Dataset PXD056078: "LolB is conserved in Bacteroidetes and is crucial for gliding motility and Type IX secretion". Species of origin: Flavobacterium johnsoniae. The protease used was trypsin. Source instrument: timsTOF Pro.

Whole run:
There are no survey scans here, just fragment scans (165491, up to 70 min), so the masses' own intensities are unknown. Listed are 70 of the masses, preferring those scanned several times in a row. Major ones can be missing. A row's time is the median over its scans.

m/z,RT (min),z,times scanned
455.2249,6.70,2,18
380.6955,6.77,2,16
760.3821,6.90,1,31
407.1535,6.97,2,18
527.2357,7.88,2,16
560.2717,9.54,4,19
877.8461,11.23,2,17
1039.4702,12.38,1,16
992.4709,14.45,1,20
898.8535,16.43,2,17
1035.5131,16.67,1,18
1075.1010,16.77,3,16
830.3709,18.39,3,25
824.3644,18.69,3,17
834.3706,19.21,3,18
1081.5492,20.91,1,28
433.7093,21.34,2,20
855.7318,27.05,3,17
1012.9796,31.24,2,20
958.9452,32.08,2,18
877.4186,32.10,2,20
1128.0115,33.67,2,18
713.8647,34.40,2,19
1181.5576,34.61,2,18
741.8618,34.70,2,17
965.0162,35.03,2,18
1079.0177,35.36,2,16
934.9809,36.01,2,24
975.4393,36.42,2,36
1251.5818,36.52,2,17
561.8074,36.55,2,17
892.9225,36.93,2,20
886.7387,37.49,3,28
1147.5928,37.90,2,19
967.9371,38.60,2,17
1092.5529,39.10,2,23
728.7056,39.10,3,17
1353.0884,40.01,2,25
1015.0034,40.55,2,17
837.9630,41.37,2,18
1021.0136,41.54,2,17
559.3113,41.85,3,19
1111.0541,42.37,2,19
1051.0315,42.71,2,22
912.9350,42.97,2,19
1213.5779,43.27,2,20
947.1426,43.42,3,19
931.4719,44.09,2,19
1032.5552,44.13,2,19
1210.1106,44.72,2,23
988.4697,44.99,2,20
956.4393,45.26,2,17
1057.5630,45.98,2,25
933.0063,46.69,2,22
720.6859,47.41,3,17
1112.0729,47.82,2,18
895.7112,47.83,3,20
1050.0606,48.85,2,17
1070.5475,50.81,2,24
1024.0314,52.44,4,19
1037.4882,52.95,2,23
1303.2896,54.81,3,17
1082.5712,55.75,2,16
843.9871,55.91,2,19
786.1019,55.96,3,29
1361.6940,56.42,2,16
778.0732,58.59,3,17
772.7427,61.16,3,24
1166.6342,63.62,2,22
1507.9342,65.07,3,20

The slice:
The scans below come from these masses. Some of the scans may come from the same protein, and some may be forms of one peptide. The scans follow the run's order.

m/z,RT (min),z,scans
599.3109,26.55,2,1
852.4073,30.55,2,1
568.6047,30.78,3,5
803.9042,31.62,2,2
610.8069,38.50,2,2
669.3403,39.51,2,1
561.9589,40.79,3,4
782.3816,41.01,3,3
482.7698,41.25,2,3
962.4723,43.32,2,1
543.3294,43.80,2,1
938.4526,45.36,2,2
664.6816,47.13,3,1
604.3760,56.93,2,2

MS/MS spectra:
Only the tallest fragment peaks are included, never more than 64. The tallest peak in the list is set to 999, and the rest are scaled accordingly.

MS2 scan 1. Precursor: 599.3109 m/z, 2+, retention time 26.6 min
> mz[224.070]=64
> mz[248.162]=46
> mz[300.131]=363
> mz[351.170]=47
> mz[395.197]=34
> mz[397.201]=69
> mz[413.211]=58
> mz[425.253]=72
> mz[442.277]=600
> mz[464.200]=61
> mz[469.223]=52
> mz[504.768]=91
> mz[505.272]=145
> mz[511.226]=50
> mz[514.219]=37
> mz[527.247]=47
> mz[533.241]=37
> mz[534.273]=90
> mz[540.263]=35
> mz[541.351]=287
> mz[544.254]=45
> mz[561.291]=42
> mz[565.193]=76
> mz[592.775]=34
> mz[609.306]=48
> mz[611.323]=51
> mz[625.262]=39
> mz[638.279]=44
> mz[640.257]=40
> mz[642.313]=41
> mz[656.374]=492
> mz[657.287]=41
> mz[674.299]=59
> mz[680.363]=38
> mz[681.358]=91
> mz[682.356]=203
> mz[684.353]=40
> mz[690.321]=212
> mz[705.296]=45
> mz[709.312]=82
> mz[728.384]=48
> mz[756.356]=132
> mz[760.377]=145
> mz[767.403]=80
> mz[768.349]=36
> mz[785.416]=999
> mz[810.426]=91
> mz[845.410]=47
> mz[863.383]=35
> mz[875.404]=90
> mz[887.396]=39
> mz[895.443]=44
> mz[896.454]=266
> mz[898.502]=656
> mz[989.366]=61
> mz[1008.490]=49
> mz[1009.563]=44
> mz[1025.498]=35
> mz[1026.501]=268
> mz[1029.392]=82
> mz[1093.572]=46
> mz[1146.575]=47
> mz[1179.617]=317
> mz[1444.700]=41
Peptide matches:
  NGQIEDVPIGR: 0.99
Assigned peaks:
> mz[224.070]=64 "unknown"
> mz[248.162]=46 "unknown"
> mz[300.131]=363 "b3"
> mz[351.170]=47 "unknown"
> mz[395.197]=34 "unknown"
> mz[397.201]=69 "unknown"
> mz[413.211]=58 "b4"
> mz[425.253]=72 "y4-17"
> mz[442.277]=600 "y4"
> mz[464.200]=61 "unknown"
> mz[469.223]=52 "unknown"
> mz[504.768]=91 "unknown"
> mz[505.272]=145 "y9-17^2"
> mz[511.226]=50 "unknown"
> mz[514.219]=37 "unknown"
> mz[527.247]=47 "unknown"
> mz[533.241]=37 "unknown"
> mz[534.273]=90 "unknown"
> mz[540.263]=35 "unknown"
> mz[541.351]=287 "y5"
> mz[544.254]=45 "unknown"
> mz[561.291]=42 "unknown"
> mz[565.193]=76 "unknown"
> mz[592.775]=34 "unknown"
> mz[609.306]=48 "unknown"
> mz[611.323]=51 "unknown"
> mz[625.262]=39 "unknown"
> mz[638.279]=44 "unknown"
> mz[640.257]=40 "b6-17"
> mz[642.313]=41 "unknown"
> mz[656.374]=492 "y6"
> mz[657.287]=41 "b6"
> mz[674.299]=59 "unknown"
> mz[680.363]=38 "unknown"
> mz[681.358]=91 "unknown"
> mz[682.356]=203 "unknown"
> mz[684.353]=40 "unknown"
> mz[690.321]=212 "unknown"
> mz[705.296]=45 "unknown"
> mz[709.312]=82 "unknown"
> mz[728.384]=48 "unknown"
> mz[756.356]=132 "b7"
> mz[760.377]=145 "unknown"
> mz[767.403]=80 "y7-18"
> mz[768.349]=36 "unknown"
> mz[785.416]=999 "y7"
> mz[810.426]=91 "unknown"
> mz[845.410]=47 "unknown"
> mz[863.383]=35 "unknown"
> mz[875.404]=90 "unknown"
> mz[887.396]=39 "unknown"
> mz[895.443]=44 "unknown"
> mz[896.454]=266 "unknown"
> mz[898.502]=656 "y8"
> mz[989.366]=61 "unknown"
> mz[1008.490]=49 "unknown"
> mz[1009.563]=44 "unknown"
> mz[1025.498]=35 "unknown"
> mz[1026.501]=268 "unknown"
> mz[1029.392]=82 "unknown"
> mz[1093.572]=46 "unknown"
> mz[1146.575]=47 "unknown"
> mz[1179.617]=317 "unknown"
> mz[1444.700]=41 "unknown"

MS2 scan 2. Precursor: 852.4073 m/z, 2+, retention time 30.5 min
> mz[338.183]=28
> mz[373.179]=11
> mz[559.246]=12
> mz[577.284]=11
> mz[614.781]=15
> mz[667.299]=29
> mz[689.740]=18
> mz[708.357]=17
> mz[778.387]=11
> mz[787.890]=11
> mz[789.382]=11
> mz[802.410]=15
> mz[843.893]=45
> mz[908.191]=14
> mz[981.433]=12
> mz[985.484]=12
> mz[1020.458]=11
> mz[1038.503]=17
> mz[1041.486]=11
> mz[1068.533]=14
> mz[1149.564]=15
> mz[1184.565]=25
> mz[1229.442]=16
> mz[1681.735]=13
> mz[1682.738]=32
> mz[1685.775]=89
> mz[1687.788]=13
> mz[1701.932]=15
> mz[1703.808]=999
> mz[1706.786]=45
Peptide matches:
  EKDFFGSGQQLEYR: 0.90
Assigned peaks:
> mz[338.183]=28 "y2"
> mz[373.179]=11 "b3"
> mz[559.246]=12 "unknown"
> mz[577.284]=11 "unknown"
> mz[614.781]=15 "unknown"
> mz[667.299]=29 "b5"
> mz[689.740]=18 "unknown"
> mz[708.357]=17 "y5"
> mz[778.387]=11 "unknown"
> mz[787.890]=11 "y13^2"
> mz[789.382]=11 "unknown"
> mz[802.410]=15 "unknown"
> mz[843.893]=45 "precursor-17^2"
> mz[908.191]=14 "unknown"
> mz[981.433]=12 "unknown"
> mz[985.484]=12 "unknown"
> mz[1020.458]=11 "y9-17"
> mz[1038.503]=17 "unknown"
> mz[1041.486]=11 "unknown"
> mz[1068.533]=14 "unknown"
> mz[1149.564]=15 "unknown"
> mz[1184.565]=25 "y10"
> mz[1229.442]=16 "unknown"
> mz[1681.735]=13 "unknown"
> mz[1682.738]=32 "unknown"
> mz[1685.775]=89 "unknown"
> mz[1687.788]=13 "unknown"
> mz[1701.932]=15 "unknown"
> mz[1703.808]=999 "precursor"
> mz[1706.786]=45 "unknown"

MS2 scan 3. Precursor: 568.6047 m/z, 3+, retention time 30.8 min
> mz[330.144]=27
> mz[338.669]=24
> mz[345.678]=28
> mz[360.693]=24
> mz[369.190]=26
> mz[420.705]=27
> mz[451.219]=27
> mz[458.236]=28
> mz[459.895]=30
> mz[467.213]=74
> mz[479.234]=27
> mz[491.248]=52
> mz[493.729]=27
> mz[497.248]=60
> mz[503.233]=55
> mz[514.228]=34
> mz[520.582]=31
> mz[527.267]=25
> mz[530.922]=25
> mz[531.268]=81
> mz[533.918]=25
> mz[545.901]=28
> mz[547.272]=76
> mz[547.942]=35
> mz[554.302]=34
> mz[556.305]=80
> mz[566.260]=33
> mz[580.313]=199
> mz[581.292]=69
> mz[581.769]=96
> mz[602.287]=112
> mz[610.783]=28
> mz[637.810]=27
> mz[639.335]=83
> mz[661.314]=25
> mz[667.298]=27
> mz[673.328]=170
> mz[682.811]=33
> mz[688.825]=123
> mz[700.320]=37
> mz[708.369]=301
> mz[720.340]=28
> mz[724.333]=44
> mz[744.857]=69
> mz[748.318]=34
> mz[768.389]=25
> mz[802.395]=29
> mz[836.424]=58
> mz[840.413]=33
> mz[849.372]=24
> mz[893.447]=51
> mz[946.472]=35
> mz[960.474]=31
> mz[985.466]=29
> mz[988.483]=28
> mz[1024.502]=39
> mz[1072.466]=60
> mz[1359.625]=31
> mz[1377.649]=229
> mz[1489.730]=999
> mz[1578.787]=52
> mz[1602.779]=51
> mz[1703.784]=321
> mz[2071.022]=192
Peptide matches:
  EKDFFGSGQQLEYR: 0.90
Assigned peaks:
> mz[330.144]=27 "unknown"
> mz[338.669]=24 "unknown"
> mz[345.678]=28 "y5-18^2"
> mz[360.693]=24 "unknown"
> mz[369.190]=26 "unknown"
> mz[420.705]=27 "unknown"
> mz[451.219]=27 "unknown"
> mz[458.236]=28 "unknown"
> mz[459.895]=30 "unknown"
> mz[467.213]=74 "unknown"
> mz[479.234]=27 "unknown"
> mz[491.248]=52 "unknown"
> mz[493.729]=27 "unknown"
> mz[497.248]=60 "unknown"
> mz[503.233]=55 "unknown"
> mz[514.228]=34 "unknown"
> mz[520.582]=31 "unknown"
> mz[527.267]=25 "unknown"
> mz[530.922]=25 "unknown"
> mz[531.268]=81 "unknown"
> mz[533.918]=25 "unknown"
> mz[545.901]=28 "unknown"
> mz[547.272]=76 "unknown"
> mz[547.942]=35 "unknown"
> mz[554.302]=34 "unknown"
> mz[556.305]=80 "unknown"
> mz[566.260]=33 "unknown"
> mz[580.313]=199 "y4"
> mz[581.292]=69 "unknown"
> mz[581.769]=96 "unknown"
> mz[602.287]=112 "unknown"
> mz[610.783]=28 "b11-17^2"
> mz[637.810]=27 "unknown"
> mz[639.335]=83 "unknown"
> mz[661.314]=25 "unknown"
> mz[667.298]=27 "b5"
> mz[673.328]=170 "unknown"
> mz[682.811]=33 "unknown"
> mz[688.825]=123 "unknown"
> mz[700.320]=37 "unknown"
> mz[708.369]=301 "y5"
> mz[720.340]=28 "unknown"
> mz[724.333]=44 "b6"
> mz[744.857]=69 "unknown"
> mz[748.318]=34 "unknown"
> mz[768.389]=25 "unknown"
> mz[802.395]=29 "unknown"
> mz[836.424]=58 "y6"
> mz[840.413]=33 "unknown"
> mz[849.372]=24 "unknown"
> mz[893.447]=51 "y7"
> mz[946.472]=35 "unknown"
> mz[960.474]=31 "unknown"
> mz[985.466]=29 "unknown"
> mz[988.483]=28 "unknown"
> mz[1024.502]=39 "unknown"
> mz[1072.466]=60 "unknown"
> mz[1359.625]=31 "unknown"
> mz[1377.649]=229 "unknown"
> mz[1489.730]=999 "unknown"
> mz[1578.787]=52 "unknown"
> mz[1602.779]=51 "unknown"
> mz[1703.784]=321 "unknown"
> mz[2071.022]=192 "unknown"

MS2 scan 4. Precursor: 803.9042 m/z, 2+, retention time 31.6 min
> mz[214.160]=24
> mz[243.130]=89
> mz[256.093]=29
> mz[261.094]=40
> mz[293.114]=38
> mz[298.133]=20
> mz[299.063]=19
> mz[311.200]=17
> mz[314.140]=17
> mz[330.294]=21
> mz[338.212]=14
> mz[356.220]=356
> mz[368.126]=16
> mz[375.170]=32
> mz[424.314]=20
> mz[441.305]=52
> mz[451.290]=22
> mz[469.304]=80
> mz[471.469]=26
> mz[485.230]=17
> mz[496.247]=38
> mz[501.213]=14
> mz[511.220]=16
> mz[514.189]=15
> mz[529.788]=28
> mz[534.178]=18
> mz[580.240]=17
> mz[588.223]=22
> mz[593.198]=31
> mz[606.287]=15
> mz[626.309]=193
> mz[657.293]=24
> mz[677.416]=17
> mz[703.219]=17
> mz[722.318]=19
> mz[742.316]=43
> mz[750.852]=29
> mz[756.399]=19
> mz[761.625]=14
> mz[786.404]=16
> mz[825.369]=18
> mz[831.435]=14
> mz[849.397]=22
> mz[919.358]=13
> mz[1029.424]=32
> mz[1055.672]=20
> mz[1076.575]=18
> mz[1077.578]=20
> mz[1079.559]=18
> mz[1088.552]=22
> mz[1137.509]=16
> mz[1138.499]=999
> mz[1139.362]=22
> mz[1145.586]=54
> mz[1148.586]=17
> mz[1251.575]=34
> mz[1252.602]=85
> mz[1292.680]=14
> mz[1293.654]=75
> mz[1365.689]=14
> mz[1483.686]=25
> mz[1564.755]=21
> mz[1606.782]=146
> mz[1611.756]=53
Peptide matches:
  EIIIPTDSQNYEGK: 0.90
Assigned peaks:
> mz[214.160]=24 "unknown"
> mz[243.130]=89 "b2"
> mz[256.093]=29 "unknown"
> mz[261.094]=40 "unknown"
> mz[293.114]=38 "int YE"
> mz[298.133]=20 "unknown"
> mz[299.063]=19 "unknown"
> mz[311.200]=17 "unknown"
> mz[314.140]=17 "unknown"
> mz[330.294]=21 "unknown"
> mz[338.212]=14 "b3-18"
> mz[356.220]=356 "b3"
> mz[368.126]=16 "unknown"
> mz[375.170]=32 "unknown"
> mz[424.314]=20 "unknown"
> mz[441.305]=52 "a4"
> mz[451.290]=22 "b4-18"
> mz[469.304]=80 "b4"
> mz[471.469]=26 "unknown"
> mz[485.230]=17 "unknown"
> mz[496.247]=38 "y4"
> mz[501.213]=14 "unknown"
> mz[511.220]=16 "unknown"
> mz[514.189]=15 "unknown"
> mz[529.788]=28 "unknown"
> mz[534.178]=18 "unknown"
> mz[580.240]=17 "unknown"
> mz[588.223]=22 "unknown"
> mz[593.198]=31 "unknown"
> mz[606.287]=15 "unknown"
> mz[626.309]=193 "unknown"
> mz[657.293]=24 "unknown"
> mz[677.416]=17 "unknown"
> mz[703.219]=17 "unknown"
> mz[722.318]=19 "unknown"
> mz[742.316]=43 "unknown"
> mz[750.852]=29 "unknown"
> mz[756.399]=19 "unknown"
> mz[761.625]=14 "unknown"
> mz[786.404]=16 "unknown"
> mz[825.369]=18 "y7"
> mz[831.435]=14 "unknown"
> mz[849.397]=22 "unknown"
> mz[919.358]=13 "unknown"
> mz[1029.424]=32 "unknown"
> mz[1055.672]=20 "unknown"
> mz[1076.575]=18 "unknown"
> mz[1077.578]=20 "unknown"
> mz[1079.559]=18 "unknown"
> mz[1088.552]=22 "unknown"
> mz[1137.509]=16 "unknown"
> mz[1138.499]=999 "y10"
> mz[1139.362]=22 "unknown"
> mz[1145.586]=54 "unknown"
> mz[1148.586]=17 "unknown"
> mz[1251.575]=34 "y11"
> mz[1252.602]=85 "unknown"
> mz[1292.680]=14 "unknown"
> mz[1293.654]=75 "unknown"
> mz[1365.689]=14 "unknown"
> mz[1483.686]=25 "unknown"
> mz[1564.755]=21 "unknown"
> mz[1606.782]=146 "unknown"
> mz[1611.756]=53 "unknown"

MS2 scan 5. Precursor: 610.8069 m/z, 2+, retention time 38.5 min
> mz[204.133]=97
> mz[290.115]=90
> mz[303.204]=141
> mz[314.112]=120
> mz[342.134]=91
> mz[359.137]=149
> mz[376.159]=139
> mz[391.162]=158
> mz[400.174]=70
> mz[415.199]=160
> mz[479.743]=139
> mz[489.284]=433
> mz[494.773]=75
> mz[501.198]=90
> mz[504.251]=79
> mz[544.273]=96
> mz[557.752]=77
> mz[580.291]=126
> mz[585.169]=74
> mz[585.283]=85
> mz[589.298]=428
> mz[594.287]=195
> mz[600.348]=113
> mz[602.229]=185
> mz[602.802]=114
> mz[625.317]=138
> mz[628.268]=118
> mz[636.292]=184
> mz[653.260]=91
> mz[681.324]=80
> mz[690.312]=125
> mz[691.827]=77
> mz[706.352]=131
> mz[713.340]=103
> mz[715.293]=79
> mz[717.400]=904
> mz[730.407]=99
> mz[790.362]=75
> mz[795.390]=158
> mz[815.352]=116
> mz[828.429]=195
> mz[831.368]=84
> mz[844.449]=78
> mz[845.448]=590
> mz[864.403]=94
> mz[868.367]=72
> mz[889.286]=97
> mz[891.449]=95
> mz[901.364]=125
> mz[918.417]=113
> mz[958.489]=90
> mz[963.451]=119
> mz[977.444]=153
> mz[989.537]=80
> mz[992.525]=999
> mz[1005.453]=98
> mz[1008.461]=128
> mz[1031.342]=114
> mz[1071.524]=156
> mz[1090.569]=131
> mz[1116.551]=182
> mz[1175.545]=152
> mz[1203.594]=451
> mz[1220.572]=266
Peptide matches:
  NNFQDLWVGK: 0.99
Assigned peaks:
> mz[204.133]=97 "y2"
> mz[290.115]=90 "unknown"
> mz[303.204]=141 "y3"
> mz[314.112]=120 "unknown"
> mz[342.134]=91 "unknown"
> mz[359.137]=149 "b3-17"
> mz[376.159]=139 "b3"
> mz[391.162]=158 "int FQD"
> mz[400.174]=70 "unknown"
> mz[415.199]=160 "int DLW"
> mz[479.743]=139 "unknown"
> mz[489.284]=433 "y4"
> mz[494.773]=75 "unknown"
> mz[501.198]=90 "unknown"
> mz[504.251]=79 "int FQDL"
> mz[544.273]=96 "unknown"
> mz[557.752]=77 "unknown"
> mz[580.291]=126 "unknown"
> mz[585.169]=74 "unknown"
> mz[585.283]=85 "unknown"
> mz[589.298]=428 "unknown"
> mz[594.287]=195 "unknown"
> mz[600.348]=113 "unknown"
> mz[602.229]=185 "b5-17"
> mz[602.802]=114 "unknown"
> mz[625.317]=138 "unknown"
> mz[628.268]=118 "unknown"
> mz[636.292]=184 "unknown"
> mz[653.260]=91 "unknown"
> mz[681.324]=80 "unknown"
> mz[690.312]=125 "unknown"
> mz[691.827]=77 "unknown"
> mz[706.352]=131 "unknown"
> mz[713.340]=103 "unknown"
> mz[715.293]=79 "b6-17"
> mz[717.400]=904 "y6"
> mz[730.407]=99 "unknown"
> mz[790.362]=75 "unknown"
> mz[795.390]=158 "unknown"
> mz[815.352]=116 "unknown"
> mz[828.429]=195 "y7-17"
> mz[831.368]=84 "unknown"
> mz[844.449]=78 "unknown"
> mz[845.448]=590 "y7"
> mz[864.403]=94 "unknown"
> mz[868.367]=72 "unknown"
> mz[889.286]=97 "unknown"
> mz[891.449]=95 "unknown"
> mz[901.364]=125 "unknown"
> mz[918.417]=113 "b7"
> mz[958.489]=90 "unknown"
> mz[963.451]=119 "unknown"
> mz[977.444]=153 "unknown"
> mz[989.537]=80 "unknown"
> mz[992.525]=999 "y8"
> mz[1005.453]=98 "unknown"
> mz[1008.461]=128 "unknown"
> mz[1031.342]=114 "unknown"
> mz[1071.524]=156 "unknown"
> mz[1090.569]=131 "unknown"
> mz[1116.551]=182 "unknown"
> mz[1175.545]=152 "unknown"
> mz[1203.594]=451 "unknown"
> mz[1220.572]=266 "unknown"

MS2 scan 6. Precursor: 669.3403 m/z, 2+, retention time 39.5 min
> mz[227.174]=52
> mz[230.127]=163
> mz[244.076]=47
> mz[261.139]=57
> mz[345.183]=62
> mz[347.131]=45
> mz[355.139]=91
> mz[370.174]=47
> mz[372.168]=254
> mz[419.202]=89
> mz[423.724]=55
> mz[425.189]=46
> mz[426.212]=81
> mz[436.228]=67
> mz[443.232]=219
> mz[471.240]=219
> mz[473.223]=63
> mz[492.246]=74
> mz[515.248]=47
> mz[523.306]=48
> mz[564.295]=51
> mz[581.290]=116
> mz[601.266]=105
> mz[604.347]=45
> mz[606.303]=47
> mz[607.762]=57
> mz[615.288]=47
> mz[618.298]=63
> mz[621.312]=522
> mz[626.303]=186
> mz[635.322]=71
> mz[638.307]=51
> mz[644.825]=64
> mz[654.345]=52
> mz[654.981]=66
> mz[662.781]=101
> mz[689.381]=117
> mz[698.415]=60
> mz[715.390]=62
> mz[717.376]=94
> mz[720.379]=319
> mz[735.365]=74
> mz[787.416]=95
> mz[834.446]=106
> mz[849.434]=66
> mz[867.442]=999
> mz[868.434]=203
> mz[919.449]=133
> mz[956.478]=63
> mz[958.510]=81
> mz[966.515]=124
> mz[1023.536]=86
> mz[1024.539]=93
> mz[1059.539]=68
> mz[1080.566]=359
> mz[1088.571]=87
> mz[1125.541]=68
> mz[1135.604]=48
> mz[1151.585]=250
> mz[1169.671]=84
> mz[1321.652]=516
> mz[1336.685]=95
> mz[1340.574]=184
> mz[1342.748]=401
Peptide matches:
  WAGGVFVGQNFR: 0.99
Assigned peaks:
> mz[227.174]=52 "unknown"
> mz[230.127]=163 "a2"
> mz[244.076]=47 "unknown"
> mz[261.139]=57 "unknown"
> mz[345.183]=62 "unknown"
> mz[347.131]=45 "unknown"
> mz[355.139]=91 "unknown"
> mz[370.174]=47 "unknown"
> mz[372.168]=254 "b4"
> mz[419.202]=89 "y3-17"
> mz[423.724]=55 "unknown"
> mz[425.189]=46 "unknown"
> mz[426.212]=81 "unknown"
> mz[436.228]=67 "y3"
> mz[443.232]=219 "unknown"
> mz[471.240]=219 "b5"
> mz[473.223]=63 "unknown"
> mz[492.246]=74 "unknown"
> mz[515.248]=47 "unknown"
> mz[523.306]=48 "unknown"
> mz[564.295]=51 "y4"
> mz[581.290]=116 "unknown"
> mz[601.266]=105 "unknown"
> mz[604.347]=45 "unknown"
> mz[606.303]=47 "unknown"
> mz[607.762]=57 "unknown"
> mz[615.288]=47 "unknown"
> mz[618.298]=63 "b6"
> mz[621.312]=522 "y5"
> mz[626.303]=186 "unknown"
> mz[635.322]=71 "unknown"
> mz[638.307]=51 "unknown"
> mz[644.825]=64 "unknown"
> mz[654.345]=52 "unknown"
> mz[654.981]=66 "unknown"
> mz[662.781]=101 "unknown"
> mz[689.381]=117 "a7"
> mz[698.415]=60 "unknown"
> mz[715.390]=62 "unknown"
> mz[717.376]=94 "b7"
> mz[720.379]=319 "y6"
> mz[735.365]=74 "unknown"
> mz[787.416]=95 "unknown"
> mz[834.446]=106 "unknown"
> mz[849.434]=66 "unknown"
> mz[867.442]=999 "y7"
> mz[868.434]=203 "unknown"
> mz[919.449]=133 "unknown"
> mz[956.478]=63 "unknown"
> mz[958.510]=81 "unknown"
> mz[966.515]=124 "y8"
> mz[1023.536]=86 "y9"
> mz[1024.539]=93 "y9 M+1"
> mz[1059.539]=68 "unknown"
> mz[1080.566]=359 "y10"
> mz[1088.571]=87 "unknown"
> mz[1125.541]=68 "unknown"
> mz[1135.604]=48 "unknown"
> mz[1151.585]=250 "y11"
> mz[1169.671]=84 "unknown"
> mz[1321.652]=516 "unknown"
> mz[1336.685]=95 "unknown"
> mz[1340.574]=184 "unknown"
> mz[1342.748]=401 "unknown"

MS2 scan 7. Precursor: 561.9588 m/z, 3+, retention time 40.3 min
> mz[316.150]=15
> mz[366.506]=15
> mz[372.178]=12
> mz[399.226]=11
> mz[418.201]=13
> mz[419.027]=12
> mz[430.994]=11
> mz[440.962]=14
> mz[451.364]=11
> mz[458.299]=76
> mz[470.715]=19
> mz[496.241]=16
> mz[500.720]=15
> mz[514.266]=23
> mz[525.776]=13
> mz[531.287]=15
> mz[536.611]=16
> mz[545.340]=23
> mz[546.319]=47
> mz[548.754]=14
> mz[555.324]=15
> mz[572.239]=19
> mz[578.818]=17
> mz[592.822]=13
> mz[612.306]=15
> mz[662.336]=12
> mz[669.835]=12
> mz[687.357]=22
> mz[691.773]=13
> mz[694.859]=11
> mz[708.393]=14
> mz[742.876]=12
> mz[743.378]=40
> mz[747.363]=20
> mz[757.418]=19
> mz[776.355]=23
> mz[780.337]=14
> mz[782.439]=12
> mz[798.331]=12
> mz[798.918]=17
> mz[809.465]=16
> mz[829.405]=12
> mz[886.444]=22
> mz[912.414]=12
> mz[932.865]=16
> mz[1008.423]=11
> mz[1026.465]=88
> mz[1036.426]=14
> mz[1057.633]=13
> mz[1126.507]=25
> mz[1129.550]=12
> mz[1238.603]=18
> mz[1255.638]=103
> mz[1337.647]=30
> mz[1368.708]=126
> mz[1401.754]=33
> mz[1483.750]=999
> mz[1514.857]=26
Peptide matches:
  SIDIERDFYSPLTK: 0.99
Assigned peaks:
> mz[316.150]=15 "b3"
> mz[366.506]=15 "unknown"
> mz[372.178]=12 "unknown"
> mz[399.226]=11 "int SPLT"
> mz[418.201]=13 "unknown"
> mz[419.027]=12 "unknown"
> mz[430.994]=11 "unknown"
> mz[440.962]=14 "unknown"
> mz[451.364]=11 "unknown"
> mz[458.299]=76 "y4"
> mz[470.715]=19 "unknown"
> mz[496.241]=16 "unknown"
> mz[500.720]=15 "unknown"
> mz[514.266]=23 "int DIER"
> mz[525.776]=13 "unknown"
> mz[531.287]=15 "unknown"
> mz[536.611]=16 "unknown"
> mz[545.340]=23 "unknown"
> mz[546.319]=47 "unknown"
> mz[548.754]=14 "unknown"
> mz[555.324]=15 "unknown"
> mz[572.239]=19 "unknown"
> mz[578.818]=17 "unknown"
> mz[592.822]=13 "unknown"
> mz[612.306]=15 "unknown"
> mz[662.336]=12 "unknown"
> mz[669.835]=12 "unknown"
> mz[687.357]=22 "unknown"
> mz[691.773]=13 "unknown"
> mz[694.859]=11 "unknown"
> mz[708.393]=14 "y6"
> mz[742.876]=12 "unknown"
> mz[743.378]=40 "unknown"
> mz[747.363]=20 "unknown"
> mz[757.418]=19 "unknown"
> mz[776.355]=23 "unknown"
> mz[780.337]=14 "unknown"
> mz[782.439]=12 "unknown"
> mz[798.331]=12 "unknown"
> mz[798.918]=17 "y13^2"
> mz[809.465]=16 "unknown"
> mz[829.405]=12 "b7"
> mz[886.444]=22 "unknown"
> mz[912.414]=12 "unknown"
> mz[932.865]=16 "unknown"
> mz[1008.423]=11 "unknown"
> mz[1026.465]=88 "unknown"
> mz[1036.426]=14 "unknown"
> mz[1057.633]=13 "unknown"
> mz[1126.507]=25 "unknown"
> mz[1129.550]=12 "unknown"
> mz[1238.603]=18 "y10-17"
> mz[1255.638]=103 "y10"
> mz[1337.647]=30 "unknown"
> mz[1368.708]=126 "y11"
> mz[1401.754]=33 "unknown"
> mz[1483.750]=999 "y12"
> mz[1514.857]=26 "unknown"

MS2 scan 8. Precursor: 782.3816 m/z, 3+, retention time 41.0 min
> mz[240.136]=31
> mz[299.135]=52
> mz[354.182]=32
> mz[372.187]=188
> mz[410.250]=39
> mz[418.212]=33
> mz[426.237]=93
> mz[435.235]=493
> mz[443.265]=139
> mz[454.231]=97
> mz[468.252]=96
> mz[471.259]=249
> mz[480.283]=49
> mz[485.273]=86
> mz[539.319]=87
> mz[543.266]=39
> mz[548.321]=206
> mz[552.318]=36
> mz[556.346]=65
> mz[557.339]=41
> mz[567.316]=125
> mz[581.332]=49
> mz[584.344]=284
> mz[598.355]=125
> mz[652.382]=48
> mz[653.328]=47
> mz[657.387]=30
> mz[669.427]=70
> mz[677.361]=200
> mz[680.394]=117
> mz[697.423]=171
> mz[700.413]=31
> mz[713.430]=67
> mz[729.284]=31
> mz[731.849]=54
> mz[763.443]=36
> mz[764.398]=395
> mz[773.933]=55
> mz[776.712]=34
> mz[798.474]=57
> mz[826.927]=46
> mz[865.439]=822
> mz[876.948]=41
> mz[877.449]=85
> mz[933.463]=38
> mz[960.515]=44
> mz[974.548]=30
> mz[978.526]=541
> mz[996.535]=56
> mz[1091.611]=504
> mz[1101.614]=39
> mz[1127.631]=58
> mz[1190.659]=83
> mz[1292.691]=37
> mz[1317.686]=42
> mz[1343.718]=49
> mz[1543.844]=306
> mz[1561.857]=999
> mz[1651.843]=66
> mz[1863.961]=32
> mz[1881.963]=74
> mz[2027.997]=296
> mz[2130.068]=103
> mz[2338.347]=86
Peptide matches:
  TNTFETTDYGLQNFELAKPR: 0.90
Assigned peaks:
> mz[240.136]=31 "unknown"
> mz[299.135]=52 "b3-18"
> mz[354.182]=32 "unknown"
> mz[372.187]=188 "unknown"
> mz[410.250]=39 "unknown"
> mz[418.212]=33 "unknown"
> mz[426.237]=93 "unknown"
> mz[435.235]=493 "unknown"
> mz[443.265]=139 "unknown"
> mz[454.231]=97 "unknown"
> mz[468.252]=96 "unknown"
> mz[471.259]=249 "unknown"
> mz[480.283]=49 "unknown"
> mz[485.273]=86 "unknown"
> mz[539.319]=87 "unknown"
> mz[543.266]=39 "unknown"
> mz[548.321]=206 "unknown"
> mz[552.318]=36 "unknown"
> mz[556.346]=65 "unknown"
> mz[557.339]=41 "unknown"
> mz[567.316]=125 "unknown"
> mz[581.332]=49 "unknown"
> mz[584.344]=284 "unknown"
> mz[598.355]=125 "unknown"
> mz[652.382]=48 "unknown"
> mz[653.328]=47 "unknown"
> mz[657.387]=30 "unknown"
> mz[669.427]=70 "unknown"
> mz[677.361]=200 "unknown"
> mz[680.394]=117 "unknown"
> mz[697.423]=171 "unknown"
> mz[700.413]=31 "unknown"
> mz[713.430]=67 "y6"
> mz[729.284]=31 "unknown"
> mz[731.849]=54 "unknown"
> mz[763.443]=36 "unknown"
> mz[764.398]=395 "unknown"
> mz[773.933]=55 "unknown"
> mz[776.712]=34 "precursor-17^3"
> mz[798.474]=57 "unknown"
> mz[826.927]=46 "unknown"
> mz[865.439]=822 "unknown"
> mz[876.948]=41 "y15^2"
> mz[877.449]=85 "y15^2 M+1"
> mz[933.463]=38 "unknown"
> mz[960.515]=44 "unknown"
> mz[974.548]=30 "y8"
> mz[978.526]=541 "unknown"
> mz[996.535]=56 "unknown"
> mz[1091.611]=504 "unknown"
> mz[1101.614]=39 "unknown"
> mz[1127.631]=58 "unknown"
> mz[1190.659]=83 "unknown"
> mz[1292.691]=37 "unknown"
> mz[1317.686]=42 "unknown"
> mz[1343.718]=49 "unknown"
> mz[1543.844]=306 "unknown"
> mz[1561.857]=999 "unknown"
> mz[1651.843]=66 "y14"
> mz[1863.961]=32 "unknown"
> mz[1881.963]=74 "y16"
> mz[2027.997]=296 "unknown"
> mz[2130.068]=103 "y18"
> mz[2338.347]=86 "unknown"
Probable second peptide in the scan: VTGNVLLTSEIPYR [z=2] - b4 372.19, y3 435.24, b5 471.26, y4 548.32, b6 584.34, y5 677.36, b7 697.42, y6 764.40, b8 798.47, y7 865.44, y8 978.53, y9 1091.61, b11 1127.63

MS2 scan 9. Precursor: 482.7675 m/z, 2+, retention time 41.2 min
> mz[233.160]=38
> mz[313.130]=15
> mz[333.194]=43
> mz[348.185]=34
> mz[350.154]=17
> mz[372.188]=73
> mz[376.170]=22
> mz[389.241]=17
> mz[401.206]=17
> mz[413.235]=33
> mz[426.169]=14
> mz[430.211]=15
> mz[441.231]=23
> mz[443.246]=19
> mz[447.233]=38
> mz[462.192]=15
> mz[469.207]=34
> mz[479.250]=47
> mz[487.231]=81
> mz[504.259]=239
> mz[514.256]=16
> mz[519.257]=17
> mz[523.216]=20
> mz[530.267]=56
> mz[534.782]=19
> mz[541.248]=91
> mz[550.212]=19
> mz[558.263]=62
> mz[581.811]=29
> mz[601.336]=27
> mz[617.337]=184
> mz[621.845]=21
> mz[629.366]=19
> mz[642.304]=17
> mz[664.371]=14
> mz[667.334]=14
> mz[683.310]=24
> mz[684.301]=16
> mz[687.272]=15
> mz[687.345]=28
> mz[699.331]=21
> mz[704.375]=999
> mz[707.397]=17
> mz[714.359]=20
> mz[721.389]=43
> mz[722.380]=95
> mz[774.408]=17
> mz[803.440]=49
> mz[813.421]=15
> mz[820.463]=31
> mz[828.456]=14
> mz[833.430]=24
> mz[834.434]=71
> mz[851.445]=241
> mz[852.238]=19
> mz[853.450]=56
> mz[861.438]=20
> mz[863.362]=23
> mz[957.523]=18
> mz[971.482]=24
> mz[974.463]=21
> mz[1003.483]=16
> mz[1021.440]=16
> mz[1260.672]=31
Peptide matches:
  LFSIGNWK: 0.98
Assigned peaks:
> mz[233.160]=38 "unknown"
> mz[313.130]=15 "unknown"
> mz[333.194]=43 "y2"
> mz[348.185]=34 "unknown"
> mz[350.154]=17 "unknown"
> mz[372.188]=73 "int SIGN"
> mz[376.170]=22 "unknown"
> mz[389.241]=17 "unknown"
> mz[401.206]=17 "unknown"
> mz[413.235]=33 "unknown"
> mz[426.169]=14 "unknown"
> mz[430.211]=15 "y3-17"
> mz[441.231]=23 "unknown"
> mz[443.246]=19 "unknown"
> mz[447.233]=38 "y3"
> mz[462.192]=15 "unknown"
> mz[469.207]=34 "unknown"
> mz[479.250]=47 "unknown"
> mz[487.231]=81 "y4-17"
> mz[504.259]=239 "y4"
> mz[514.256]=16 "unknown"
> mz[519.257]=17 "unknown"
> mz[523.216]=20 "unknown"
> mz[530.267]=56 "unknown"
> mz[534.782]=19 "unknown"
> mz[541.248]=91 "unknown"
> mz[550.212]=19 "unknown"
> mz[558.263]=62 "unknown"
> mz[581.811]=29 "unknown"
> mz[601.336]=27 "unknown"
> mz[617.337]=184 "y5"
> mz[621.845]=21 "unknown"
> mz[629.366]=19 "unknown"
> mz[642.304]=17 "unknown"
> mz[664.371]=14 "unknown"
> mz[667.334]=14 "unknown"
> mz[683.310]=24 "unknown"
> mz[684.301]=16 "unknown"
> mz[687.272]=15 "unknown"
> mz[687.345]=28 "y6-17"
> mz[699.331]=21 "unknown"
> mz[704.375]=999 "y6"
> mz[707.397]=17 "unknown"
> mz[714.359]=20 "unknown"
> mz[721.389]=43 "unknown"
> mz[722.380]=95 "unknown"
> mz[774.408]=17 "unknown"
> mz[803.440]=49 "unknown"
> mz[813.421]=15 "unknown"
> mz[820.463]=31 "unknown"
> mz[828.456]=14 "unknown"
> mz[833.430]=24 "y7-18"
> mz[834.434]=71 "unknown"
> mz[851.445]=241 "y7"
> mz[852.238]=19 "unknown"
> mz[853.450]=56 "unknown"
> mz[861.438]=20 "unknown"
> mz[863.362]=23 "unknown"
> mz[957.523]=18 "unknown"
> mz[971.482]=24 "unknown"
> mz[974.463]=21 "unknown"
> mz[1003.483]=16 "unknown"
> mz[1021.440]=16 "unknown"
> mz[1260.672]=31 "unknown"
Probable second peptide in the scan: ALVGFHVGGFAEIK [z=3] - y3 389.24, y6 664.37, y7 721.39, y8 820.46, y9 957.52, y12 1260.67

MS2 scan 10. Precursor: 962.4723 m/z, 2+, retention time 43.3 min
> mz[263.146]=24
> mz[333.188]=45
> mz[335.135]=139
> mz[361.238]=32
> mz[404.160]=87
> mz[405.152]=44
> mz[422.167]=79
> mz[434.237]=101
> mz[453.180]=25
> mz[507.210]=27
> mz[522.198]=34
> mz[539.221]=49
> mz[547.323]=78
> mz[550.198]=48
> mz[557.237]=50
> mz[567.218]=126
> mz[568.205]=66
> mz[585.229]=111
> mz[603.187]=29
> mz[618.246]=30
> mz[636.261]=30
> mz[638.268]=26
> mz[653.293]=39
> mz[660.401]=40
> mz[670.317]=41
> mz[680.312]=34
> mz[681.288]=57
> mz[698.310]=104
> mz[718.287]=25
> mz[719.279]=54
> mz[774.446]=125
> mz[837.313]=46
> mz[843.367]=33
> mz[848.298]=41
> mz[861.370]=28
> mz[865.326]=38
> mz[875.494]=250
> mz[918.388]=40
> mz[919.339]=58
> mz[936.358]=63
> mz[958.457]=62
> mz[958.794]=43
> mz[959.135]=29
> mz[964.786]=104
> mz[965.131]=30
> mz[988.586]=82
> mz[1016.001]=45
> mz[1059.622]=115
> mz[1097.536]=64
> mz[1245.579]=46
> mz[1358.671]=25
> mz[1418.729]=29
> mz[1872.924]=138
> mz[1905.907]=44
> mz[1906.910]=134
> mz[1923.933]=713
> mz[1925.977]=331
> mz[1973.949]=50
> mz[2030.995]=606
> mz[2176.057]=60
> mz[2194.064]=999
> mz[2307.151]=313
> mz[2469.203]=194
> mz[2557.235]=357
Peptide matches:
  VYEDDNEAITNLITSAR: 0.99
Assigned peaks:
> mz[263.146]=24 "unknown"
> mz[333.188]=45 "y3"
> mz[335.135]=139 "unknown"
> mz[361.238]=32 "unknown"
> mz[404.160]=87 "unknown"
> mz[405.152]=44 "unknown"
> mz[422.167]=79 "unknown"
> mz[434.237]=101 "y4"
> mz[453.180]=25 "unknown"
> mz[507.210]=27 "b4"
> mz[522.198]=34 "unknown"
> mz[539.221]=49 "unknown"
> mz[547.323]=78 "y5"
> mz[550.198]=48 "unknown"
> mz[557.237]=50 "unknown"
> mz[567.218]=126 "unknown"
> mz[568.205]=66 "unknown"
> mz[585.229]=111 "unknown"
> mz[603.187]=29 "unknown"
> mz[618.246]=30 "unknown"
> mz[636.261]=30 "unknown"
> mz[638.268]=26 "unknown"
> mz[653.293]=39 "unknown"
> mz[660.401]=40 "y6"
> mz[670.317]=41 "unknown"
> mz[680.312]=34 "unknown"
> mz[681.288]=57 "unknown"
> mz[698.310]=104 "unknown"
> mz[718.287]=25 "unknown"
> mz[719.279]=54 "unknown"
> mz[774.446]=125 "y7"
> mz[837.313]=46 "unknown"
> mz[843.367]=33 "unknown"
> mz[848.298]=41 "b7-17"
> mz[861.370]=28 "unknown"
> mz[865.326]=38 "b7"
> mz[875.494]=250 "y8"
> mz[918.388]=40 "unknown"
> mz[919.339]=58 "b8-17"
> mz[936.358]=63 "b8"
> mz[958.457]=62 "unknown"
> mz[958.794]=43 "unknown"
> mz[959.135]=29 "unknown"
> mz[964.786]=104 "unknown"
> mz[965.131]=30 "unknown"
> mz[988.586]=82 "y9"
> mz[1016.001]=45 "unknown"
> mz[1059.622]=115 "y10"
> mz[1097.536]=64 "unknown"
> mz[1245.579]=46 "unknown"
> mz[1358.671]=25 "unknown"
> mz[1418.729]=29 "unknown"
> mz[1872.924]=138 "unknown"
> mz[1905.907]=44 "unknown"
> mz[1906.910]=134 "unknown"
> mz[1923.933]=713 "precursor"
> mz[1925.977]=331 "unknown"
> mz[1973.949]=50 "unknown"
> mz[2030.995]=606 "unknown"
> mz[2176.057]=60 "unknown"
> mz[2194.064]=999 "unknown"
> mz[2307.151]=313 "unknown"
> mz[2469.203]=194 "unknown"
> mz[2557.235]=357 "unknown"

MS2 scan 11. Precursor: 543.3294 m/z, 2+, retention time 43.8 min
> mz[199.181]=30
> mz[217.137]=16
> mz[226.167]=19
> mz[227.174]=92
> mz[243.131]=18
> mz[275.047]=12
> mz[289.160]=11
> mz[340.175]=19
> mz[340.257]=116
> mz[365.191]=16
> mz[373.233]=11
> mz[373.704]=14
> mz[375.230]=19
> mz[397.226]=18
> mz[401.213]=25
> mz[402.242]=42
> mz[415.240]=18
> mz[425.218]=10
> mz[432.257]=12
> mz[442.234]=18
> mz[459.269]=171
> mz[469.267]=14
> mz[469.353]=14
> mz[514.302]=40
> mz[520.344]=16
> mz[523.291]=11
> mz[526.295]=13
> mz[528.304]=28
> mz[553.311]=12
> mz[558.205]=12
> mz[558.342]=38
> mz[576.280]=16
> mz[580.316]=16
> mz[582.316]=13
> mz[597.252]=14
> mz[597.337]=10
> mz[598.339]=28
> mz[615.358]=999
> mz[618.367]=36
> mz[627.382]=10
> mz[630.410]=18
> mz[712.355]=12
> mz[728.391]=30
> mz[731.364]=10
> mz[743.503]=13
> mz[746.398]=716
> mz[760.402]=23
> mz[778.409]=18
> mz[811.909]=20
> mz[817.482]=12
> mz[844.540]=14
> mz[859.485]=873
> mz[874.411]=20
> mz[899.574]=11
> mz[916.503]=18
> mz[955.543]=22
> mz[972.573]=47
Peptide matches:
  LLLMGVGLNR: 0.99
Assigned peaks:
> mz[199.181]=30 "a2"
> mz[217.137]=16 "unknown"
> mz[226.167]=19 "unknown"
> mz[227.174]=92 "b2"
> mz[243.131]=18 "unknown"
> mz[275.047]=12 "unknown"
> mz[289.160]=11 "y2"
> mz[340.175]=19 "unknown"
> mz[340.257]=116 "b3"
> mz[365.191]=16 "y7-17^2"
> mz[373.233]=11 "unknown"
> mz[373.704]=14 "y7^2"
> mz[375.230]=19 "unknown"
> mz[397.226]=18 "unknown"
> mz[401.213]=25 "unknown"
> mz[402.242]=42 "y3"
> mz[415.240]=18 "int LLMG"
> mz[425.218]=10 "unknown"
> mz[432.257]=12 "unknown"
> mz[442.234]=18 "y4-17"
> mz[459.269]=171 "y4"
> mz[469.267]=14 "unknown"
> mz[469.353]=14 "unknown"
> mz[514.302]=40 "unknown"
> mz[520.344]=16 "unknown"
> mz[523.291]=11 "unknown"
> mz[526.295]=13 "unknown"
> mz[528.304]=28 "unknown"
> mz[553.311]=12 "unknown"
> mz[558.205]=12 "unknown"
> mz[558.342]=38 "y5"
> mz[576.280]=16 "unknown"
> mz[580.316]=16 "unknown"
> mz[582.316]=13 "unknown"
> mz[597.252]=14 "unknown"
> mz[597.337]=10 "unknown"
> mz[598.339]=28 "y6-17"
> mz[615.358]=999 "y6"
> mz[618.367]=36 "unknown"
> mz[627.382]=10 "b6"
> mz[630.410]=18 "unknown"
> mz[712.355]=12 "unknown"
> mz[728.391]=30 "unknown"
> mz[731.364]=10 "unknown"
> mz[743.503]=13 "unknown"
> mz[746.398]=716 "y7"
> mz[760.402]=23 "unknown"
> mz[778.409]=18 "unknown"
> mz[811.909]=20 "unknown"
> mz[817.482]=12 "unknown"
> mz[844.540]=14 "unknown"
> mz[859.485]=873 "y8"
> mz[874.411]=20 "unknown"
> mz[899.574]=11 "unknown"
> mz[916.503]=18 "unknown"
> mz[955.543]=22 "y9-17"
> mz[972.573]=47 "y9"

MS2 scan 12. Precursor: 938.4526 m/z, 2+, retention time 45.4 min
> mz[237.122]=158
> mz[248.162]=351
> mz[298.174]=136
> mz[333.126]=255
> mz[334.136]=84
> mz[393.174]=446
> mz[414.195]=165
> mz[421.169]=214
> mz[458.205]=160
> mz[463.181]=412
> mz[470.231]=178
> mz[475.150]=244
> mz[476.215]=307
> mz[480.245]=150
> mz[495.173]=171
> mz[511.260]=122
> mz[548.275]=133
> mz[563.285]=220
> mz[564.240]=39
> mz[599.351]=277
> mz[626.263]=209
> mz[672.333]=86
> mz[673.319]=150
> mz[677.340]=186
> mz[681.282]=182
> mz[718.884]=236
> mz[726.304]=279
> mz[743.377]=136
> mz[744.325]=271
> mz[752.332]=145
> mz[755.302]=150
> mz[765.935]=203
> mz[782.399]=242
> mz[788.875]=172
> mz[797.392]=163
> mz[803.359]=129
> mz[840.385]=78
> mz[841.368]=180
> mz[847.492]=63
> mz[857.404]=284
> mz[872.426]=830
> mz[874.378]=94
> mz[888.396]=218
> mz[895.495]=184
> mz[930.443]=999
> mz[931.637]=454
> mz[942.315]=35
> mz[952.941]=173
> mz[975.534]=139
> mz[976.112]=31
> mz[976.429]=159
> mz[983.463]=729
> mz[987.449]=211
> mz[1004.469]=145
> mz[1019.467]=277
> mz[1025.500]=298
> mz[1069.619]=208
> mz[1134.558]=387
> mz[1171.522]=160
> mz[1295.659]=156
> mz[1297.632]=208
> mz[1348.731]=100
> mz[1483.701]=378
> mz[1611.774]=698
Peptide matches:
  TYQTSYLFEANYFTK: 0.99
Assigned peaks:
> mz[237.122]=158 "a2"
> mz[248.162]=351 "y2"
> mz[298.174]=136 "unknown"
> mz[333.126]=255 "unknown"
> mz[334.136]=84 "unknown"
> mz[393.174]=446 "b3"
> mz[414.195]=165 "unknown"
> mz[421.169]=214 "unknown"
> mz[458.205]=160 "unknown"
> mz[463.181]=412 "unknown"
> mz[470.231]=178 "unknown"
> mz[475.150]=244 "unknown"
> mz[476.215]=307 "b4-18"
> mz[480.245]=150 "unknown"
> mz[495.173]=171 "unknown"
> mz[511.260]=122 "unknown"
> mz[548.275]=133 "unknown"
> mz[563.285]=220 "unknown"
> mz[564.240]=39 "b5-17"
> mz[599.351]=277 "unknown"
> mz[626.263]=209 "unknown"
> mz[672.333]=86 "y5"
> mz[673.319]=150 "unknown"
> mz[677.340]=186 "unknown"
> mz[681.282]=182 "unknown"
> mz[718.884]=236 "unknown"
> mz[726.304]=279 "b6-18"
> mz[743.377]=136 "y6"
> mz[744.325]=271 "b6"
> mz[752.332]=145 "unknown"
> mz[755.302]=150 "unknown"
> mz[765.935]=203 "unknown"
> mz[782.399]=242 "unknown"
> mz[788.875]=172 "unknown"
> mz[797.392]=163 "y13-18^2"
> mz[803.359]=129 "unknown"
> mz[840.385]=78 "b7-17"
> mz[841.368]=180 "unknown"
> mz[847.492]=63 "unknown"
> mz[857.404]=284 "b7"
> mz[872.426]=830 "y7"
> mz[874.378]=94 "unknown"
> mz[888.396]=218 "unknown"
> mz[895.495]=184 "unknown"
> mz[930.443]=999 "unknown"
> mz[931.637]=454 "unknown"
> mz[942.315]=35 "unknown"
> mz[952.941]=173 "unknown"
> mz[975.534]=139 "unknown"
> mz[976.112]=31 "unknown"
> mz[976.429]=159 "unknown"
> mz[983.463]=729 "unknown"
> mz[987.449]=211 "b8-17"
> mz[1004.469]=145 "b8"
> mz[1019.467]=277 "y8"
> mz[1025.500]=298 "unknown"
> mz[1069.619]=208 "unknown"
> mz[1134.558]=387 "unknown"
> mz[1171.522]=160 "unknown"
> mz[1295.659]=156 "unknown"
> mz[1297.632]=208 "unknown"
> mz[1348.731]=100 "unknown"
> mz[1483.701]=378 "y12"
> mz[1611.774]=698 "y13"

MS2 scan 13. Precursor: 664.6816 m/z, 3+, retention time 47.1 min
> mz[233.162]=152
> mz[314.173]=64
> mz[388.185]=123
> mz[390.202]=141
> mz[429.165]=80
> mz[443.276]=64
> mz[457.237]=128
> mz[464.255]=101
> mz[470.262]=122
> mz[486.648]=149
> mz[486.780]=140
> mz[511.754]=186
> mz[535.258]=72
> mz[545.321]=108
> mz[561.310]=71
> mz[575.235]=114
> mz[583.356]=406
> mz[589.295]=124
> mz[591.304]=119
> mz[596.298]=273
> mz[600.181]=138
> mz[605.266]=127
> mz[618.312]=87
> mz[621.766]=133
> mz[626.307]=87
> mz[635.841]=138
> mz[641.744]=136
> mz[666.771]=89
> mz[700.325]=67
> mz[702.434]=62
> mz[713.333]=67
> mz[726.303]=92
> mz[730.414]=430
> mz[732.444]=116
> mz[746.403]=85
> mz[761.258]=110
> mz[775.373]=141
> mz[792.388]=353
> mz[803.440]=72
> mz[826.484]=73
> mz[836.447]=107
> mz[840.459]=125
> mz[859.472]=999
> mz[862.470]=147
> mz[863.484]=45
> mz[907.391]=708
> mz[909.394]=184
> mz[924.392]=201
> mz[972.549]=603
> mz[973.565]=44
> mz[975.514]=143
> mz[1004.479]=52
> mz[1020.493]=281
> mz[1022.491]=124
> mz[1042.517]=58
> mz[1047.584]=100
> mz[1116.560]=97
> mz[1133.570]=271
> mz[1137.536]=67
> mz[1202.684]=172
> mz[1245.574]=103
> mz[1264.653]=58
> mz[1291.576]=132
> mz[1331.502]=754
Peptide matches: unidentified

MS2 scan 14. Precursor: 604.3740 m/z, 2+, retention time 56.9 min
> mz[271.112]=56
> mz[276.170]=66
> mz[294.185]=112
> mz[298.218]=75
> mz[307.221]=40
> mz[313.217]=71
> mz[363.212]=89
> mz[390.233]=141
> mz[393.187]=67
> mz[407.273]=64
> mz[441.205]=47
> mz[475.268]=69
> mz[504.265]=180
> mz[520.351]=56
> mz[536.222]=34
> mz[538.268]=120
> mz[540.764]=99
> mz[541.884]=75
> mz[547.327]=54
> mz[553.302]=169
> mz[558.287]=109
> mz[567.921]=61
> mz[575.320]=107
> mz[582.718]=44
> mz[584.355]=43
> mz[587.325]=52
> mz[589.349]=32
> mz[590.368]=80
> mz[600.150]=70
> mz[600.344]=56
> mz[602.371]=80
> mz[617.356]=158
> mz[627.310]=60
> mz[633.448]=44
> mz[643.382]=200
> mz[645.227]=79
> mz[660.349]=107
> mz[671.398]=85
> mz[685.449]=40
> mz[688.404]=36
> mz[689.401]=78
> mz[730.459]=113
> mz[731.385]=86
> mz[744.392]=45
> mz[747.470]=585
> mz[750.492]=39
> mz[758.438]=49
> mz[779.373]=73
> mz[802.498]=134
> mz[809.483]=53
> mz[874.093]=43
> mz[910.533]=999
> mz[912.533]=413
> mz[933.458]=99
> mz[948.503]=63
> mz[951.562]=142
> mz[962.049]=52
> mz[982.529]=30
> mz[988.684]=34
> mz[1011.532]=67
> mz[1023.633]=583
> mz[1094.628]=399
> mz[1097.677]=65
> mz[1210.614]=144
Peptide matches:
  IAIYNLLLFK: 0.99
Assigned peaks:
> mz[271.112]=56 "unknown"
> mz[276.170]=66 "y2-18"
> mz[294.185]=112 "y2"
> mz[298.218]=75 "b3"
> mz[307.221]=40 "unknown"
> mz[313.217]=71 "unknown"
> mz[363.212]=89 "unknown"
> mz[390.233]=141 "y3-17"
> mz[393.187]=67 "unknown"
> mz[407.273]=64 "y3"
> mz[441.205]=47 "unknown"
> mz[475.268]=69 "unknown"
> mz[504.265]=180 "unknown"
> mz[520.351]=56 "y4"
> mz[536.222]=34 "unknown"
> mz[538.268]=120 "unknown"
> mz[540.764]=99 "unknown"
> mz[541.884]=75 "unknown"
> mz[547.327]=54 "a5"
> mz[553.302]=169 "unknown"
> mz[558.287]=109 "b5-17"
> mz[567.921]=61 "unknown"
> mz[575.320]=107 "b5"
> mz[582.718]=44 "unknown"
> mz[584.355]=43 "unknown"
> mz[587.325]=52 "unknown"
> mz[589.349]=32 "unknown"
> mz[590.368]=80 "unknown"
> mz[600.150]=70 "unknown"
> mz[600.344]=56 "unknown"
> mz[602.371]=80 "unknown"
> mz[617.356]=158 "unknown"
> mz[627.310]=60 "unknown"
> mz[633.448]=44 "unknown"
> mz[643.382]=200 "unknown"
> mz[645.227]=79 "unknown"
> mz[660.349]=107 "unknown"
> mz[671.398]=85 "unknown"
> mz[685.449]=40 "unknown"
> mz[688.404]=36 "b6"
> mz[689.401]=78 "unknown"
> mz[730.459]=113 "y6-17"
> mz[731.385]=86 "unknown"
> mz[744.392]=45 "unknown"
> mz[747.470]=585 "y6"
> mz[750.492]=39 "unknown"
> mz[758.438]=49 "unknown"
> mz[779.373]=73 "unknown"
> mz[802.498]=134 "unknown"
> mz[809.483]=53 "unknown"
> mz[874.093]=43 "unknown"
> mz[910.533]=999 "y7"
> mz[912.533]=413 "unknown"
> mz[933.458]=99 "unknown"
> mz[948.503]=63 "unknown"
> mz[951.562]=142 "unknown"
> mz[962.049]=52 "unknown"
> mz[982.529]=30 "unknown"
> mz[988.684]=34 "unknown"
> mz[1011.532]=67 "unknown"
> mz[1023.633]=583 "y8"
> mz[1094.628]=399 "unknown"
> mz[1097.677]=65 "unknown"
> mz[1210.614]=144 "unknown"

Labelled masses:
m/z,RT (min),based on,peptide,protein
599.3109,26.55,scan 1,NGQIEDVPIGR,Hypothetical lipoprotein (A5FFP7)
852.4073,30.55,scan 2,EKDFFGSGQQLEYR,Hypothetical lipoprotein (A5FFP7)
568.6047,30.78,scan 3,EKDFFGSGQQLEYR,Hypothetical lipoprotein (A5FFP7)
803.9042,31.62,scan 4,EIIIPTDSQNYEGK,Hypothetical lipoprotein (A5FFP7)
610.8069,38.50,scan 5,NNFQDLWVGK,Hypothetical lipoprotein (A5FFP7)
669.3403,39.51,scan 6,WAGGVFVGQNFR,Hypothetical lipoprotein (A5FFP7)
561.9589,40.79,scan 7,SIDIERDFYSPLTK,Hypothetical lipoprotein (A5FFP7)
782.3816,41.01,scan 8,TNTFETTDYGLQNFELAKPR,Hypothetical lipoprotein (A5FFP7)
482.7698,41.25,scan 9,LFSIGNWK,Hypothetical lipoprotein (A5FFP7)
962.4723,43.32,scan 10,VYEDDNEAITNLITSAR,Hypothetical lipoprotein (A5FFP7)
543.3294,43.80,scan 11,LLLMGVGLNR,Hypothetical lipoprotein (A5FFP7)
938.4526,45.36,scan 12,TYQTSYLFEANYFTK,Hypothetical lipoprotein (A5FFP7)
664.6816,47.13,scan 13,unknown,-
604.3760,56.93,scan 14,IAIYNLLLFK,Hypothetical lipoprotein (A5FFP7)

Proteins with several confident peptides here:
- Scans 1, 2, 3, 4, 5, 6, 7, 8, 9, 10, 11, 12 and 14: 12 peptides of Hypothetical lipoprotein (Fjoh_2958, A5FFP7). These scans cover residues 71-84, 126-135, 204-217, 260-285, 303-312, 316-332, 357-366, 378-388, 437-459 and 585-604 of its 609 residues.